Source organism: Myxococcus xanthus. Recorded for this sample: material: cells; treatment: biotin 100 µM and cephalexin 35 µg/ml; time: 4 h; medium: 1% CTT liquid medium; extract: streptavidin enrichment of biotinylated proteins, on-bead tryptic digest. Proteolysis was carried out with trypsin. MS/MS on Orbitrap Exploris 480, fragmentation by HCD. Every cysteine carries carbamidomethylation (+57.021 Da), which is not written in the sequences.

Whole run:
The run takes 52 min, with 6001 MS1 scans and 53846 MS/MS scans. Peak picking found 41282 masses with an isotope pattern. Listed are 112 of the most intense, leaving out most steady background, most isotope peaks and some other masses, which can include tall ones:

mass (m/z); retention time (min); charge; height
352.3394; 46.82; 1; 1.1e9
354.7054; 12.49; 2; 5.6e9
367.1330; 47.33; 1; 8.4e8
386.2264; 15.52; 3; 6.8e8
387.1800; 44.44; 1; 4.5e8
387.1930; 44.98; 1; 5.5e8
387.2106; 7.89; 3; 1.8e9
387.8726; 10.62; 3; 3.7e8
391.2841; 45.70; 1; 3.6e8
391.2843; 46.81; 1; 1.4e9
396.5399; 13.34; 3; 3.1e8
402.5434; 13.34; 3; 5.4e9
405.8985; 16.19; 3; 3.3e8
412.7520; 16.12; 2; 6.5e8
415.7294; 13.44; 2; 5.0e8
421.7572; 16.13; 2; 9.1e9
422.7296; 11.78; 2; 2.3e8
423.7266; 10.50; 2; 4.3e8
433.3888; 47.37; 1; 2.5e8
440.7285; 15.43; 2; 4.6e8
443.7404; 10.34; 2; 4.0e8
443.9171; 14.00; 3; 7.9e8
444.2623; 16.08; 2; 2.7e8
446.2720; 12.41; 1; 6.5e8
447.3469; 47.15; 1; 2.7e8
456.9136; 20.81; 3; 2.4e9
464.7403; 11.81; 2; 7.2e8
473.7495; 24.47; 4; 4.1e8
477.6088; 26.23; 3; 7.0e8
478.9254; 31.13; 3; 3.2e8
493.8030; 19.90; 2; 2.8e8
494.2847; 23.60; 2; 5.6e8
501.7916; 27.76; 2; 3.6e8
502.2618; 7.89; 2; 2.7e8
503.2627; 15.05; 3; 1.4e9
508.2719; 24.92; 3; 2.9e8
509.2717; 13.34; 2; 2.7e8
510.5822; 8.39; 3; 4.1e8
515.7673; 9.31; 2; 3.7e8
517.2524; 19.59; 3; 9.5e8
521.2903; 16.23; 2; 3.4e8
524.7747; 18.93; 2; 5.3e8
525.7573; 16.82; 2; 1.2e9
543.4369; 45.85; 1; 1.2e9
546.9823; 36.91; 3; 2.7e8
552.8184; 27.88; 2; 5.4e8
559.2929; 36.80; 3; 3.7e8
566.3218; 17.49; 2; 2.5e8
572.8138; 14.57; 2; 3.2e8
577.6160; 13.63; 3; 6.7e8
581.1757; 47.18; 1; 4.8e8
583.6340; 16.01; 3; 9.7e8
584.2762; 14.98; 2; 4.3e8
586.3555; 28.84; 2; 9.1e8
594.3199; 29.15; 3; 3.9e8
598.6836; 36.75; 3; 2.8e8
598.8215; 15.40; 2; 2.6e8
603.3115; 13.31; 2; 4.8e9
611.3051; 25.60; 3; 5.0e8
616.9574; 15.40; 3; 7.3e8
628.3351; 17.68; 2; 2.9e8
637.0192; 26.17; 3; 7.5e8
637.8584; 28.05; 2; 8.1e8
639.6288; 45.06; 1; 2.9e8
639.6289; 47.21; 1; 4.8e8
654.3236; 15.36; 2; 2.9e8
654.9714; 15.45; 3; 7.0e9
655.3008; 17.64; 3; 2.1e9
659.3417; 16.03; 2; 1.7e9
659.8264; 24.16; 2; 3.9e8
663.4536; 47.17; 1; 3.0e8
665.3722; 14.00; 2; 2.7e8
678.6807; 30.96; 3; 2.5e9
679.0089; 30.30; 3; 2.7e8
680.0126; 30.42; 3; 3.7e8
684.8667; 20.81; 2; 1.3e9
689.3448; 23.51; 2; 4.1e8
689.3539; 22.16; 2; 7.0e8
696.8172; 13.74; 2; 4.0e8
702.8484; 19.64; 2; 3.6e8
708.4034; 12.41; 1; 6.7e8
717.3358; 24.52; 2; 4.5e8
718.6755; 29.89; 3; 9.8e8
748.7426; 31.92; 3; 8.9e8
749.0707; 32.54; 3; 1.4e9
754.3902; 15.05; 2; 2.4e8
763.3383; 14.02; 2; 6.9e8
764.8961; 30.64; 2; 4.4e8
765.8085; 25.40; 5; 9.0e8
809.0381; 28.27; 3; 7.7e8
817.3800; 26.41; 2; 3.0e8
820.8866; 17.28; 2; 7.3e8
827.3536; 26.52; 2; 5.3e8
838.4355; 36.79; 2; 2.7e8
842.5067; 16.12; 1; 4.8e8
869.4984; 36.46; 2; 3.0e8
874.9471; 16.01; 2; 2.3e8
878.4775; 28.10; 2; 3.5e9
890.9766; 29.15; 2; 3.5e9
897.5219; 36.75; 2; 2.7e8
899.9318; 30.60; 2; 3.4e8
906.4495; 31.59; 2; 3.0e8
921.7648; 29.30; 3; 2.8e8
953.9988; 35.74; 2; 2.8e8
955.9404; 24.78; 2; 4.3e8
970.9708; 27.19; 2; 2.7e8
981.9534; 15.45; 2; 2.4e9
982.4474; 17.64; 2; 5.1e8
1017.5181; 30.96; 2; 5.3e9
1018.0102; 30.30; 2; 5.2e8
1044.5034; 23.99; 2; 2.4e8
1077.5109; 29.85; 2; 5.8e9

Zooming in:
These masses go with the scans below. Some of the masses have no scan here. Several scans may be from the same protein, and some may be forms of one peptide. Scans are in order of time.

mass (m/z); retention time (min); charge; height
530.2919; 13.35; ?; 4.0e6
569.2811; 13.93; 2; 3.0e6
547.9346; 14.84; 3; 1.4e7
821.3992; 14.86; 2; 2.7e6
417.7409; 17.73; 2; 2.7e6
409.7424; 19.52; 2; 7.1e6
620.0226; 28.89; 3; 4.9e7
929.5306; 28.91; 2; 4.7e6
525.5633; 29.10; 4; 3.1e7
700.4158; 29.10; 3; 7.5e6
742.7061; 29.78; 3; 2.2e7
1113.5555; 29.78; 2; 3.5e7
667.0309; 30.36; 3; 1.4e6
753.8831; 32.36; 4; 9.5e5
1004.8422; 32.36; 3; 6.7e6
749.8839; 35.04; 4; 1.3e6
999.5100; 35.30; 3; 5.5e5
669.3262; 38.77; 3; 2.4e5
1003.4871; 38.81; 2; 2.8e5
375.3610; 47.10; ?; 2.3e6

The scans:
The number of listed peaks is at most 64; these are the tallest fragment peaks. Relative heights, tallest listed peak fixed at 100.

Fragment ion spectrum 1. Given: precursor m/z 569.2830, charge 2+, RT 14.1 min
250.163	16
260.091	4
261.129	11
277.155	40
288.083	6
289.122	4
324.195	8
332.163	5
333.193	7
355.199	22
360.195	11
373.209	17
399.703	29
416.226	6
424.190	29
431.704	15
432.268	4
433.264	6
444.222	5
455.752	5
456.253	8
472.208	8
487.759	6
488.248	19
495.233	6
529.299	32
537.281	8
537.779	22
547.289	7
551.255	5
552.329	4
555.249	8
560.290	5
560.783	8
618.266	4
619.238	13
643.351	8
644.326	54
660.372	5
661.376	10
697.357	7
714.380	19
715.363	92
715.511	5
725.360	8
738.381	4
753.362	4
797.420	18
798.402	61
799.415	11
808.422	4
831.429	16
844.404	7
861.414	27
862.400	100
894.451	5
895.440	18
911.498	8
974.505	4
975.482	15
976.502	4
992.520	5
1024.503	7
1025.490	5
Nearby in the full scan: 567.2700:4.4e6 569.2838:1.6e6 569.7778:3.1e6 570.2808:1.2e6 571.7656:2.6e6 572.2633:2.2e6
Sequence: YLM(ox)ANGVEPK, probability 99%
From: Aconitate hydratase (acnA, Q1DCK3)
Marked peaks: b2 277.155 | y5 529.299 | b3 424.190 | y8 861.414 | y3-H2O 355.199 | y7 714.380 | y8-CH4SO 797.420 | y3 373.209 | b3-CH4SO 360.195 | y6 643.351 | y8-NH3 844.404 | y7-NH3 697.357 | y9^2 487.759 | b4 495.233 | y9-CH4SO^2 455.752 | precursor-H2O^2 560.290 | internal LM(ox)A 332.163 | y9 974.505

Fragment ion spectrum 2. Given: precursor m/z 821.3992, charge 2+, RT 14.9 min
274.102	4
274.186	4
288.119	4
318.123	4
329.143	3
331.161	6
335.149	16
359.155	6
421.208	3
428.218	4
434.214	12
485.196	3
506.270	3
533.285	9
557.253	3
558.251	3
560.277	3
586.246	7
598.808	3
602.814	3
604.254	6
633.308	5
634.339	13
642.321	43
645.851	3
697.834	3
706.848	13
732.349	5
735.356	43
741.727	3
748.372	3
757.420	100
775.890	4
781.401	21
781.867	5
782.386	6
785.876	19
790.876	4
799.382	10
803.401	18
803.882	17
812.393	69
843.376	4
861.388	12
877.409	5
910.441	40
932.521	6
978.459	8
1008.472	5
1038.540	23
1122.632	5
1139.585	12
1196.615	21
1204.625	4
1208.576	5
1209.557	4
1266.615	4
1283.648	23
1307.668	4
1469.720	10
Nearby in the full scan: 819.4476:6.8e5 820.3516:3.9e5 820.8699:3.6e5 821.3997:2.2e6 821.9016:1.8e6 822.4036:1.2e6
Sequence: ATGESGTKEFTVVCR, probability 99%
From: Aconitate hydratase (acnA, Q1DCK3)
Marked peaks: precursor-H2O^2 812.393 | y11^2 642.321 | y13^2 735.356 | y7 910.441 | y8 1038.540 | y11 1283.648 | y6 781.401 | y10 1196.615 | y14^2 785.876 | y2 335.149 | y5 634.339 | y12^2 706.848 | y3 434.214 | y9 1139.585 | b9 861.388 | y13 1469.720 | y4 533.285 | b7-H2O 586.246 | b7 604.254 | b4 359.155 | a4 331.161 | b12 1208.576 | b10 1008.472 | y11-H2O^2 633.308 | b8 732.349 | y2-NH3 318.123 | internal TGE 288.119 | y11-NH3 1266.615 | b13 1307.668 | internal GES 274.102 | b9-H2O 843.376 | b6-H2O 485.196 | y10^2 598.808 | y12-H2O^2 697.834

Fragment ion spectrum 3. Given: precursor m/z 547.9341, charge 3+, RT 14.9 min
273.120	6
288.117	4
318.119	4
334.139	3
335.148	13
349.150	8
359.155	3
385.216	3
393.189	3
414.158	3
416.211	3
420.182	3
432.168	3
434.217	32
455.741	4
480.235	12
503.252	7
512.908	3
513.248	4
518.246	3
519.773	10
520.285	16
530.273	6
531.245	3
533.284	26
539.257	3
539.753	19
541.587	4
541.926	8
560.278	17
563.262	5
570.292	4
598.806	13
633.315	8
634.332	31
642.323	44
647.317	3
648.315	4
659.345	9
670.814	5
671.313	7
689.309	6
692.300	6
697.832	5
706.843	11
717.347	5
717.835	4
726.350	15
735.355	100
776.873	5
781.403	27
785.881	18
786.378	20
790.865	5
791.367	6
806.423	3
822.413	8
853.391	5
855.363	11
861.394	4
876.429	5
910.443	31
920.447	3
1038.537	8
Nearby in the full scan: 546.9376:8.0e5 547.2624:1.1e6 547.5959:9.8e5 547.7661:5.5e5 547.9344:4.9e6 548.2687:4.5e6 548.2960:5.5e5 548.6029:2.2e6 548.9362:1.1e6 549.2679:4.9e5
Same neutral mass as scan 2, at another charge and at about the same time. Shared peaks include that scan's y6, y7, y8, y10^2, y11^2, y12^2, y13^2 and y14^2.
Sequence: ATGESGTKEFTVVCR, probability 99%
From: Aconitate hydratase (acnA, Q1DCK3)
Marked peaks: y13^2 735.355 | y11^2 642.323 | y3 434.217 | y5 634.332 | y7 910.443 | y6 781.403 | y4 533.284 | y14^2 13C 786.378 | y14^2 785.881 | y13-H2O^2 726.350 | y10^2 598.806 | y2 335.148 | y12^2 706.843 | y8^2 519.773 | y8 1038.537 | precursor-H2O^3 541.926 | y11-H2O^2 633.315 | y12-H2O^2 697.832 | y14-H2O^2 776.873 | b9 861.394 | y9^2 570.292 | internal TGE 288.117 | y2-NH3 318.119 | b4 359.155 | internal GTKE 416.211

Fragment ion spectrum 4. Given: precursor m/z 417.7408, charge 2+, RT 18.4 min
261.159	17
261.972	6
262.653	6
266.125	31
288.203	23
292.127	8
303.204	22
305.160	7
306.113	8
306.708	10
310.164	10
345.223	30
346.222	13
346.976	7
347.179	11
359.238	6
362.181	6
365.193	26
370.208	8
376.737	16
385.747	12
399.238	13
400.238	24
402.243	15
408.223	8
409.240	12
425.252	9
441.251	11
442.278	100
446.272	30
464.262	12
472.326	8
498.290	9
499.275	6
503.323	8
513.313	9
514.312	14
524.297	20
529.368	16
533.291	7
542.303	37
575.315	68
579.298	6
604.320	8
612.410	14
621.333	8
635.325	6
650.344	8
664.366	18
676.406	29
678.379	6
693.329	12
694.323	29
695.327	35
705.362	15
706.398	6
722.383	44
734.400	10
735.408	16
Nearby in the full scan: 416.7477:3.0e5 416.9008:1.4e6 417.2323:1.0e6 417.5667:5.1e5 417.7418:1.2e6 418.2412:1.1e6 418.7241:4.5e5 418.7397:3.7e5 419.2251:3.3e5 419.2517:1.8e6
Sequence: GTM(ox)LLGVK, probability 90%
From: Aconitate hydratase (acnA, Q1DCK3)
Marked peaks: y6 676.406 | y3 303.204 | y5 529.368 | y6-CH4SO 612.410 | b3 306.113
Apparently also in the isolation window: HQVVNDLPLGR, 3+, precursor 416.57. Ions: b2 266.125 | y3 345.223 | b3 365.193 | y4 442.278 | b4 464.262 | b6 693.329

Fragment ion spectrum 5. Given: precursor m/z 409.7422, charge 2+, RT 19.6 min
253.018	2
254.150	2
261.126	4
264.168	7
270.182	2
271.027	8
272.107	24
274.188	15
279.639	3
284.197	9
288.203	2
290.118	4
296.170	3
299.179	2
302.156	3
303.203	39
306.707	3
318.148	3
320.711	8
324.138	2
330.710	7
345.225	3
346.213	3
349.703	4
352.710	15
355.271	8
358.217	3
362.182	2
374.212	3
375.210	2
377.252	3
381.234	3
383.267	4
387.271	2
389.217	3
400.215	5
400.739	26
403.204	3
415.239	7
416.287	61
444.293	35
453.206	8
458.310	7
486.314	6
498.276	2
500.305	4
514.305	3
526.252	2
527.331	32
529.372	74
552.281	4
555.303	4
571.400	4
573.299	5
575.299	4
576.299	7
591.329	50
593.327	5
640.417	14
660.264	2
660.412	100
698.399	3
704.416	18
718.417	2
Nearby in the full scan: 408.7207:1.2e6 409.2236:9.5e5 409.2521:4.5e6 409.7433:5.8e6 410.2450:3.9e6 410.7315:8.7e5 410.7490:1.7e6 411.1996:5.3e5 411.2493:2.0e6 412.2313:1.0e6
Against scan 4, this peptide measures about 16.00 Da lighter. Recurring here: scan 4's y3 and y5. Moved by the same mass: scan 4's b3 to 290.118, y6 to 660.412.
Sequence: GTMLLGVK, probability 99%
From: Aconitate hydratase (acnA, Q1DCK3)
Marked peaks: y6 660.412 | y5 529.372 | y4 416.287 | y3 303.203 | precursor-H2O^2 400.739 | b3-H2O 272.107 | internal LLG 284.197 | y6^2 330.710 | internal MLLG 415.239 | internal LLGV 383.267 | b3 290.118 | y7^2 381.234 | internal MLL 358.217 | b4 403.204 | b5-H2O 498.276 | internal LGV 270.182 | a4 375.210

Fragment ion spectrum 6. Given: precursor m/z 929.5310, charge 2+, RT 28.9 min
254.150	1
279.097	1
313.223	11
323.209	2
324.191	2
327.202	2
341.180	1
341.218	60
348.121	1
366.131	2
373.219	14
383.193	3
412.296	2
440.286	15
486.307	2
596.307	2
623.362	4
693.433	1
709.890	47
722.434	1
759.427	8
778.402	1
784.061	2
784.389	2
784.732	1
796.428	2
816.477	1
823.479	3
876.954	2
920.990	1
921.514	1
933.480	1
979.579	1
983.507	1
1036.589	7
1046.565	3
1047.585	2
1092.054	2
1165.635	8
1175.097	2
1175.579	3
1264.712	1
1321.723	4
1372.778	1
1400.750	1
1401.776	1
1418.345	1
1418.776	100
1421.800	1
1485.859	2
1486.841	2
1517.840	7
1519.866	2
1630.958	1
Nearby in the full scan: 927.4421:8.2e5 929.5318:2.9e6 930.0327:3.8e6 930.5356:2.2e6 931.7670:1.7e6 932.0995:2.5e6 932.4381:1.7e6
Sequence: NLLVPGVEGGVTVHIPTR, probability 99%
From: Aconitate hydratase (acnA, Q1DCK3)
Marked peaks: y14 1418.776 | b3 341.218 | y14^2 709.890 | b4 440.286 | y3 373.219 | a3 313.223 | y11 1165.635 | y15^2 759.427 | y10 1036.589 | y15 1517.840 | y13 1321.723 | y5 623.362 | y7 823.479 | internal PGVE 383.193 | b15 1485.859 | a4 412.296 | b3-H2O 323.209 | b3-NH3 324.191 | y4 486.307 | y9 979.579 | internal VPG 254.150 | y14-NH3 1401.776 | b14 1372.778 | y12 1264.712 | y6 722.434 | b7 693.433 | y16 1630.958 | y14-H2O 1400.750

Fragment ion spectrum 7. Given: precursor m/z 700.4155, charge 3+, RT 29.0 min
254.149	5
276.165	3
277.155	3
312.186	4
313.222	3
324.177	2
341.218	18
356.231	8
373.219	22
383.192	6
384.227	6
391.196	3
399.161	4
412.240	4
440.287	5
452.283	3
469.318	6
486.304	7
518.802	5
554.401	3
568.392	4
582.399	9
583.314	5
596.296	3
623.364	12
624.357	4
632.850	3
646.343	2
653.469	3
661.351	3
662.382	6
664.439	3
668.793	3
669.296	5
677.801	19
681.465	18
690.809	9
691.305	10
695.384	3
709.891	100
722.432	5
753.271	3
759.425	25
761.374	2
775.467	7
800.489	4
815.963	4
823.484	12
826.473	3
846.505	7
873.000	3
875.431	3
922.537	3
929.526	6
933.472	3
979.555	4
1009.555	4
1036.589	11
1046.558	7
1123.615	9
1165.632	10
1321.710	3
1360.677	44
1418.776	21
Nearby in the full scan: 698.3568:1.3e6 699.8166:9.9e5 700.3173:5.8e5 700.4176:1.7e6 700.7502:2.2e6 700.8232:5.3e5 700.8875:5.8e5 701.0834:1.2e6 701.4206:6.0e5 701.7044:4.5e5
Compared with scan 6, this peptide measures about 241.18 Da heavier. Recurring here: that scan's y6, y7, y10, y11, y13, y14, y14^2 and y15^2. Moved by the same mass: scan 6's b3 to 582.399 (b5 here), b4 to 681.465 (b6 here).
Sequence: LKNLLVPGVEGGVTVHIPTR, probability 99%
From: Aconitate hydratase (acnA, Q1DCK3)
Marked peaks: y14^2 709.891 | y15^2 759.425 | y3 373.219 | y14 1418.776 | b6 681.465 | internal NLL 341.218 | y5 623.364 | y7 823.484 | y10 1036.589 | y11 1165.632 | b5 582.399 | b3 356.231 | y4 486.304 | internal PGVE 383.192 | b4 469.318 | y18^2 929.526 | y10^2 518.802 | internal NLLV 440.287 | y11^2 583.314 | internal VPG 254.149 | y6 722.432 | y5^2 312.186 | y7^2 412.240 | y9 979.555 | y16^2 815.963 | y13 1321.710 | a5 554.401 | a6 653.469 | y12^2 632.850 | b4-NH3 452.283 | b6-NH3 664.439 | y8 922.537 | y2 276.165

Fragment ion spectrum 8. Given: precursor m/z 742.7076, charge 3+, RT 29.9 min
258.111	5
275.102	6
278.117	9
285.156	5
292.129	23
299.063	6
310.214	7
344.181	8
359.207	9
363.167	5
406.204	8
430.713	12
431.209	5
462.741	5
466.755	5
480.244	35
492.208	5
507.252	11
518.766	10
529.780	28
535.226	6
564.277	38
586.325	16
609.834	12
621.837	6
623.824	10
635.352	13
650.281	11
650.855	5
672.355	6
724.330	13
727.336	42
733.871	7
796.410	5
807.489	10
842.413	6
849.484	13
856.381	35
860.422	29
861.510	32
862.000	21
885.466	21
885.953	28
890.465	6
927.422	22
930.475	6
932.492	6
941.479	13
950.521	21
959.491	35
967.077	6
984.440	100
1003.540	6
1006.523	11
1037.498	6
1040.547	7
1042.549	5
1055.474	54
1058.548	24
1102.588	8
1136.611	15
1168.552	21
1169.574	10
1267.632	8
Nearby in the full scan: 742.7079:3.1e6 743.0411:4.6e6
Sequence: YQAEGTPLVVLAGAEYGTGSSR, probability 99%
From: Aconitate hydratase (acnA, Q1DCK3)
Marked peaks: y10 984.440 | y11 1055.474 | y7 727.336 | y6 564.277 | y8 856.381 | b9 959.491 | b8 860.422 | b10 1058.548 | b2 292.129 | y9 927.422 | y12 1168.552 | b9-H2O 941.479 | b6 650.281 | y5 507.252 | y4 406.204 | y13 1267.632 | internal PLV 310.214 | b10-H2O 1040.547 | b2-NH3 275.102 | y19^2 932.492 | b8-H2O 842.413 | b3 363.167 | b4 492.208 | internal AEG 258.111

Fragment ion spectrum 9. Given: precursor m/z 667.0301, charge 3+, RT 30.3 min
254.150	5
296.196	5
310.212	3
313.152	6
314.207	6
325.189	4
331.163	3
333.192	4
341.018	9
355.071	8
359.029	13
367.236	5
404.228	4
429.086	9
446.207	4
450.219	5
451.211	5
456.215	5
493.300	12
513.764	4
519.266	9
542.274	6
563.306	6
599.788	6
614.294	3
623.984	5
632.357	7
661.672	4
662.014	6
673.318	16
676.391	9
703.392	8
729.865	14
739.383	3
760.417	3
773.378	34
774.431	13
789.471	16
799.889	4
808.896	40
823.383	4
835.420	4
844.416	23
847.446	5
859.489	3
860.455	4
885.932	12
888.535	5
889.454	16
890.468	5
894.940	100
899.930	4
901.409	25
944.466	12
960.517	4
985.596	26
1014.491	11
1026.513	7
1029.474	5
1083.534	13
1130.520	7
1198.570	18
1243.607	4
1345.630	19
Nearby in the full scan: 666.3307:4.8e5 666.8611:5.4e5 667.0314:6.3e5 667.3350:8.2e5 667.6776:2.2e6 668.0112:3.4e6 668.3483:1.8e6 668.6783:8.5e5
Sequence: MKADPATADIPVIIISSEK, probability 99%
From: Response regulator/chemotaxis protein CheW (MXAN_6032, Q1CZK6)
Marked peaks: y9 985.596 | b9 901.409 | y7 789.471 | y9^2 493.300 | b10 1014.491 | y6 676.391 | y5 563.306 | y8 888.535 | b9^2 451.211 | y4 450.219 | b4 446.207 | b6 614.294

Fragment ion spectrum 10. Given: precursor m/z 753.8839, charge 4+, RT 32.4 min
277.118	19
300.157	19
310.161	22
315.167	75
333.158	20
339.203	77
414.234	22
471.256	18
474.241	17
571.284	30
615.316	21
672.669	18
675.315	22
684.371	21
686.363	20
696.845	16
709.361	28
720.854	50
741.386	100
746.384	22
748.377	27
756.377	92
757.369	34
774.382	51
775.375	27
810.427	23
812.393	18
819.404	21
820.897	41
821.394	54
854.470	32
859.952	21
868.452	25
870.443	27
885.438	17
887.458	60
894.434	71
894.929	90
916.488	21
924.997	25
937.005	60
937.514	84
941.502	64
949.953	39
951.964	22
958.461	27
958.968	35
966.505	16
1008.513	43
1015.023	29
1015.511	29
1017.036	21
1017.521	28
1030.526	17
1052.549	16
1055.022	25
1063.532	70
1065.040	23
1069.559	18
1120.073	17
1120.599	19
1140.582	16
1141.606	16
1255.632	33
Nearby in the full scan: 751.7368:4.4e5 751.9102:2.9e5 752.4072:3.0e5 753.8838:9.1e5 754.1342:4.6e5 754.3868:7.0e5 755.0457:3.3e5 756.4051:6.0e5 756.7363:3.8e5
Sequence: SNLVGM(ox)GVLPLQFEAGQDAQSLGLTGHEK, probability 99%
From: Aconitate hydratase (acnA, Q1DCK3)
Marked peaks: y7 741.386 | y15^2 756.377 | y17^2 13C 894.929 | internal PLQ 339.203 | b3 315.167 | y17^2 894.434 | y20^2 1063.532 | y9 941.502 | b9 887.458 | y16^2 13C 821.394 | b8 774.382 | y14^2 720.854 | y16^2 820.897 | y18-NH3^2 949.953 | y18^2 13C 958.968 | y12 1255.632 | y8 854.470 | y5 571.284 | y20^3 709.361 | b9-NH3 870.443 | y18^2 958.461 | y20-NH3^2 1055.022 | b4 414.234 | b7 675.315 | a8 746.384 | y6 684.371 | internal PLQFE 615.316 | internal FE 277.118 | y16-NH3^2 812.393 | y10 1069.559 | b5 471.256 | y21^2 1120.073 | y17-H2O^2 885.438 | b10-H2O 966.505 | y10-NH3 1052.549 | y11 1140.582

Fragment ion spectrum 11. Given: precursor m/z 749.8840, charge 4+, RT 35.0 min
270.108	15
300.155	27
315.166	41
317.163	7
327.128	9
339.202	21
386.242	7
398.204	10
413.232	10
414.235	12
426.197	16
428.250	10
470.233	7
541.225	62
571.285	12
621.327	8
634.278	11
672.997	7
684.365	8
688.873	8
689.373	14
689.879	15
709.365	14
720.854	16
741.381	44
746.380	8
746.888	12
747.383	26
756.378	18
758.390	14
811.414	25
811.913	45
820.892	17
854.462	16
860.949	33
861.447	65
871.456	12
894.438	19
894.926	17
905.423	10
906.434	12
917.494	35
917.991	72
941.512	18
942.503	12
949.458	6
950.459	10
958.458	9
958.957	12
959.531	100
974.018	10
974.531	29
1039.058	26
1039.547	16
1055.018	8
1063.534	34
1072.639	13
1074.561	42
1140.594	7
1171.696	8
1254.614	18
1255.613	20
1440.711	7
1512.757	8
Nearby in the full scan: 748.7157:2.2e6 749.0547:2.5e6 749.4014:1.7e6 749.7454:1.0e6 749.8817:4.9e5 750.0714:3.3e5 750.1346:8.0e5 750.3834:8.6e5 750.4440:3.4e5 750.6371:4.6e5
Against scan 10, this peptide measures about 16.00 Da lighter. Recurring here: scan 10's y12, y14^2, y15^2, y16^2, y17^2, y18^2, y20^2 and y20^3. Moved by the same mass: scan 10's b8 to 758.390, b9 to 871.456.
Sequence: SNLVGMGVLPLQFEAGQDAQSLGLTGHEK, probability 99%
From: Aconitate hydratase (acnA, Q1DCK3)
Marked peaks: y7 741.381 | b3 315.166 | y20^2 1063.534 | y15-H2O^2 747.383 | internal PLQ 339.202 | y12 1255.613 | y17^2 894.438 | y9 941.512 | y15^2 756.378 | y24-H2O^2 1254.614 | y16^2 820.892 | y14^2 720.854 | y8 854.462 | b8 758.390 | y20^3 709.365 | y18^2 13C 958.957 | y5 571.285 | b4 414.235 | b9 871.456 | y18^2 958.458 | y20-NH3^2 1055.018 | y6 684.365 | a4 386.242 | y4 470.233 | y14 1440.711 | y11 1140.594 | y18-H2O^2 949.458

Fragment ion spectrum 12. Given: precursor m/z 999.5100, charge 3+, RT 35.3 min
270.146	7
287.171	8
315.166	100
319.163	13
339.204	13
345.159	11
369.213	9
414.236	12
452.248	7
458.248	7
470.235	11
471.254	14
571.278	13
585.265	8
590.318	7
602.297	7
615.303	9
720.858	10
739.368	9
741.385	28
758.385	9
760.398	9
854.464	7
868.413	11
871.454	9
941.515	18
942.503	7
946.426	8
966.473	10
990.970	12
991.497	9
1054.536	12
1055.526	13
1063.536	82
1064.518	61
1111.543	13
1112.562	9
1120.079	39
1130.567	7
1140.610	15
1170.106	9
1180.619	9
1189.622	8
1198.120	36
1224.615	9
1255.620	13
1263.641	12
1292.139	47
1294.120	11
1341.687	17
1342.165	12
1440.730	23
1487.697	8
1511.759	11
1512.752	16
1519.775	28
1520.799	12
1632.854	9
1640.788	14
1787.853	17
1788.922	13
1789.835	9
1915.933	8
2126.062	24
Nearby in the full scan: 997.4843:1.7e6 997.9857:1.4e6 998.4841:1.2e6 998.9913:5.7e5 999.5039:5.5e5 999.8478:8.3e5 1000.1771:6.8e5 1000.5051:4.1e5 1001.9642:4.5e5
The same neutral mass as scan 11, in a different charge state and at about the same time. Shared peaks include that scan's y7, y8, y9, y11, y12, y14, y14^2 and y20^2.
Sequence: SNLVGMGVLPLQFEAGQDAQSLGLTGHEK, probability 99%
From: Aconitate hydratase (acnA, Q1DCK3)
Marked peaks: b3 315.166 | y20^2 1063.536 | y25^2 1292.139 | y21^2 1120.079 | y23^2 1198.120 | y7 741.385 | y20 2126.062 | y14 1440.730 | y9 941.515 | y26^2 1341.687 | y17 1787.853 | y15 13C 1512.752 | y11 1140.610 | b5 471.254 | y16 1640.788 | y21-NH3^2 1111.543 | y5 571.278 | y12 1255.620 | internal PLQ 339.204 | y24^2 1263.641 | b4 414.236 | y20-H2O^2 1054.536 | y4 470.235 | internal VGMG 345.159 | y15 1511.759 | y14^2 720.858 | b9 871.454 | b8 758.385 | y23-NH3^2 1189.622 | y18 1915.933 | b6-NH3 585.265 | a3 287.171 | b6 602.297 | y8 854.464

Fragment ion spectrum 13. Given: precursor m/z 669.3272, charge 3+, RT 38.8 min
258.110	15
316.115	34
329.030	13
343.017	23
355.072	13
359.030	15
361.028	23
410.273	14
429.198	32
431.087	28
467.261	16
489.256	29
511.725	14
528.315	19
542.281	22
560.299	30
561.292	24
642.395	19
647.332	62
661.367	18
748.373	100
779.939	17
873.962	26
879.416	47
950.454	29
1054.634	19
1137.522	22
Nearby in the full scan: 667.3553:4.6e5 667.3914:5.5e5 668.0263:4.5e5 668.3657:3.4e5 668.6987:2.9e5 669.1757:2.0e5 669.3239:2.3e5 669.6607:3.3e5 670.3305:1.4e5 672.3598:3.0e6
Sequence: ADELLQTVGEAMTSAWQR, probability 99%
From: Response regulator/chemotaxis protein CheW (MXAN_6032, Q1CZK6)
Marked peaks: y6 748.373 | y5 647.332 | y7 879.416 | b3 316.115 | b4 429.198 | y4 560.299 | y3 489.256 | y8 950.454 | b5 542.281 | internal GEA 258.110

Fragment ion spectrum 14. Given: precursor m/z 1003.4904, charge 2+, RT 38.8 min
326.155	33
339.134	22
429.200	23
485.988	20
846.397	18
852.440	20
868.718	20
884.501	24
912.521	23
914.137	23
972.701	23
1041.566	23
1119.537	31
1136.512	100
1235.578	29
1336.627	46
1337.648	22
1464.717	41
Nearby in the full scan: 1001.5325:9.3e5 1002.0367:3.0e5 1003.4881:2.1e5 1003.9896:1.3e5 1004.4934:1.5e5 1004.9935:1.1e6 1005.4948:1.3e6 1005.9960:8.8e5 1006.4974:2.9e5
Sequence: ADELLQTVGEAMTSAWQR, probability 90%
From: Response regulator/chemotaxis protein CheW (MXAN_6032, Q1CZK6)
Marked peaks: y10 1136.512 | y12 1336.627 | y11 1235.578 | b4 429.200 | b8-H2O 852.440

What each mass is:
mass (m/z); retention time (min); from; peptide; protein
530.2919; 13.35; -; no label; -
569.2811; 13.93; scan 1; YLM(ox)ANGVEPK; acnA
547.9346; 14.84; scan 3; ATGESGTKEFTVVCR; acnA
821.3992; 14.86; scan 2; ATGESGTKEFTVVCR; acnA
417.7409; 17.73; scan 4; GTM(ox)LLGVK; acnA
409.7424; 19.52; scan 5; GTMLLGVK; acnA
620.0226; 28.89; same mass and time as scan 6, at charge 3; NLLVPGVEGGVTVHIPTR; acnA
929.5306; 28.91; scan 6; NLLVPGVEGGVTVHIPTR; acnA
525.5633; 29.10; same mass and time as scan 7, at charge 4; LKNLLVPGVEGGVTVHIPTR; acnA
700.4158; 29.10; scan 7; LKNLLVPGVEGGVTVHIPTR; acnA
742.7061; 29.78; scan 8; YQAEGTPLVVLAGAEYGTGSSR; acnA
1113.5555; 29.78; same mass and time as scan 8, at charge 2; YQAEGTPLVVLAGAEYGTGSSR; acnA
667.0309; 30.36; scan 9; MKADPATADIPVIIISSEK; Response regulator/chemotaxis protein CheW (Q1CZK6)
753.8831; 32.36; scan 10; SNLVGM(ox)GVLPLQFEAGQDAQSLGLTGHEK; acnA
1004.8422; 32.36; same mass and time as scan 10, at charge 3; SNLVGM(ox)GVLPLQFEAGQDAQSLGLTGHEK; acnA
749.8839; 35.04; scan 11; SNLVGMGVLPLQFEAGQDAQSLGLTGHEK; acnA
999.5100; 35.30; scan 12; SNLVGMGVLPLQFEAGQDAQSLGLTGHEK; acnA
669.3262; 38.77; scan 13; ADELLQTVGEAMTSAWQR; Response regulator/chemotaxis protein CheW (Q1CZK6)
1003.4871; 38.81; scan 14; ADELLQTVGEAMTSAWQR; Response regulator/chemotaxis protein CheW (Q1CZK6)
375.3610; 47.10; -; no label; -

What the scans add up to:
- Scans 1, 2, 3, 4, 5, 6, 7, 8, 10, 11 and 12: 7 peptides of Aconitate hydratase (acnA, Q1DCK3). These scans cover residues 709-718, 743-762, 774-795, 801-808, 821-849 and 869-883 of its 909 residues.
- Scans 9, 13 and 14: 2 peptides of Response regulator/chemotaxis protein CheW (MXAN_6032, Q1CZK6). These scans cover residues 68-86 and 107-124 of its 288 residues.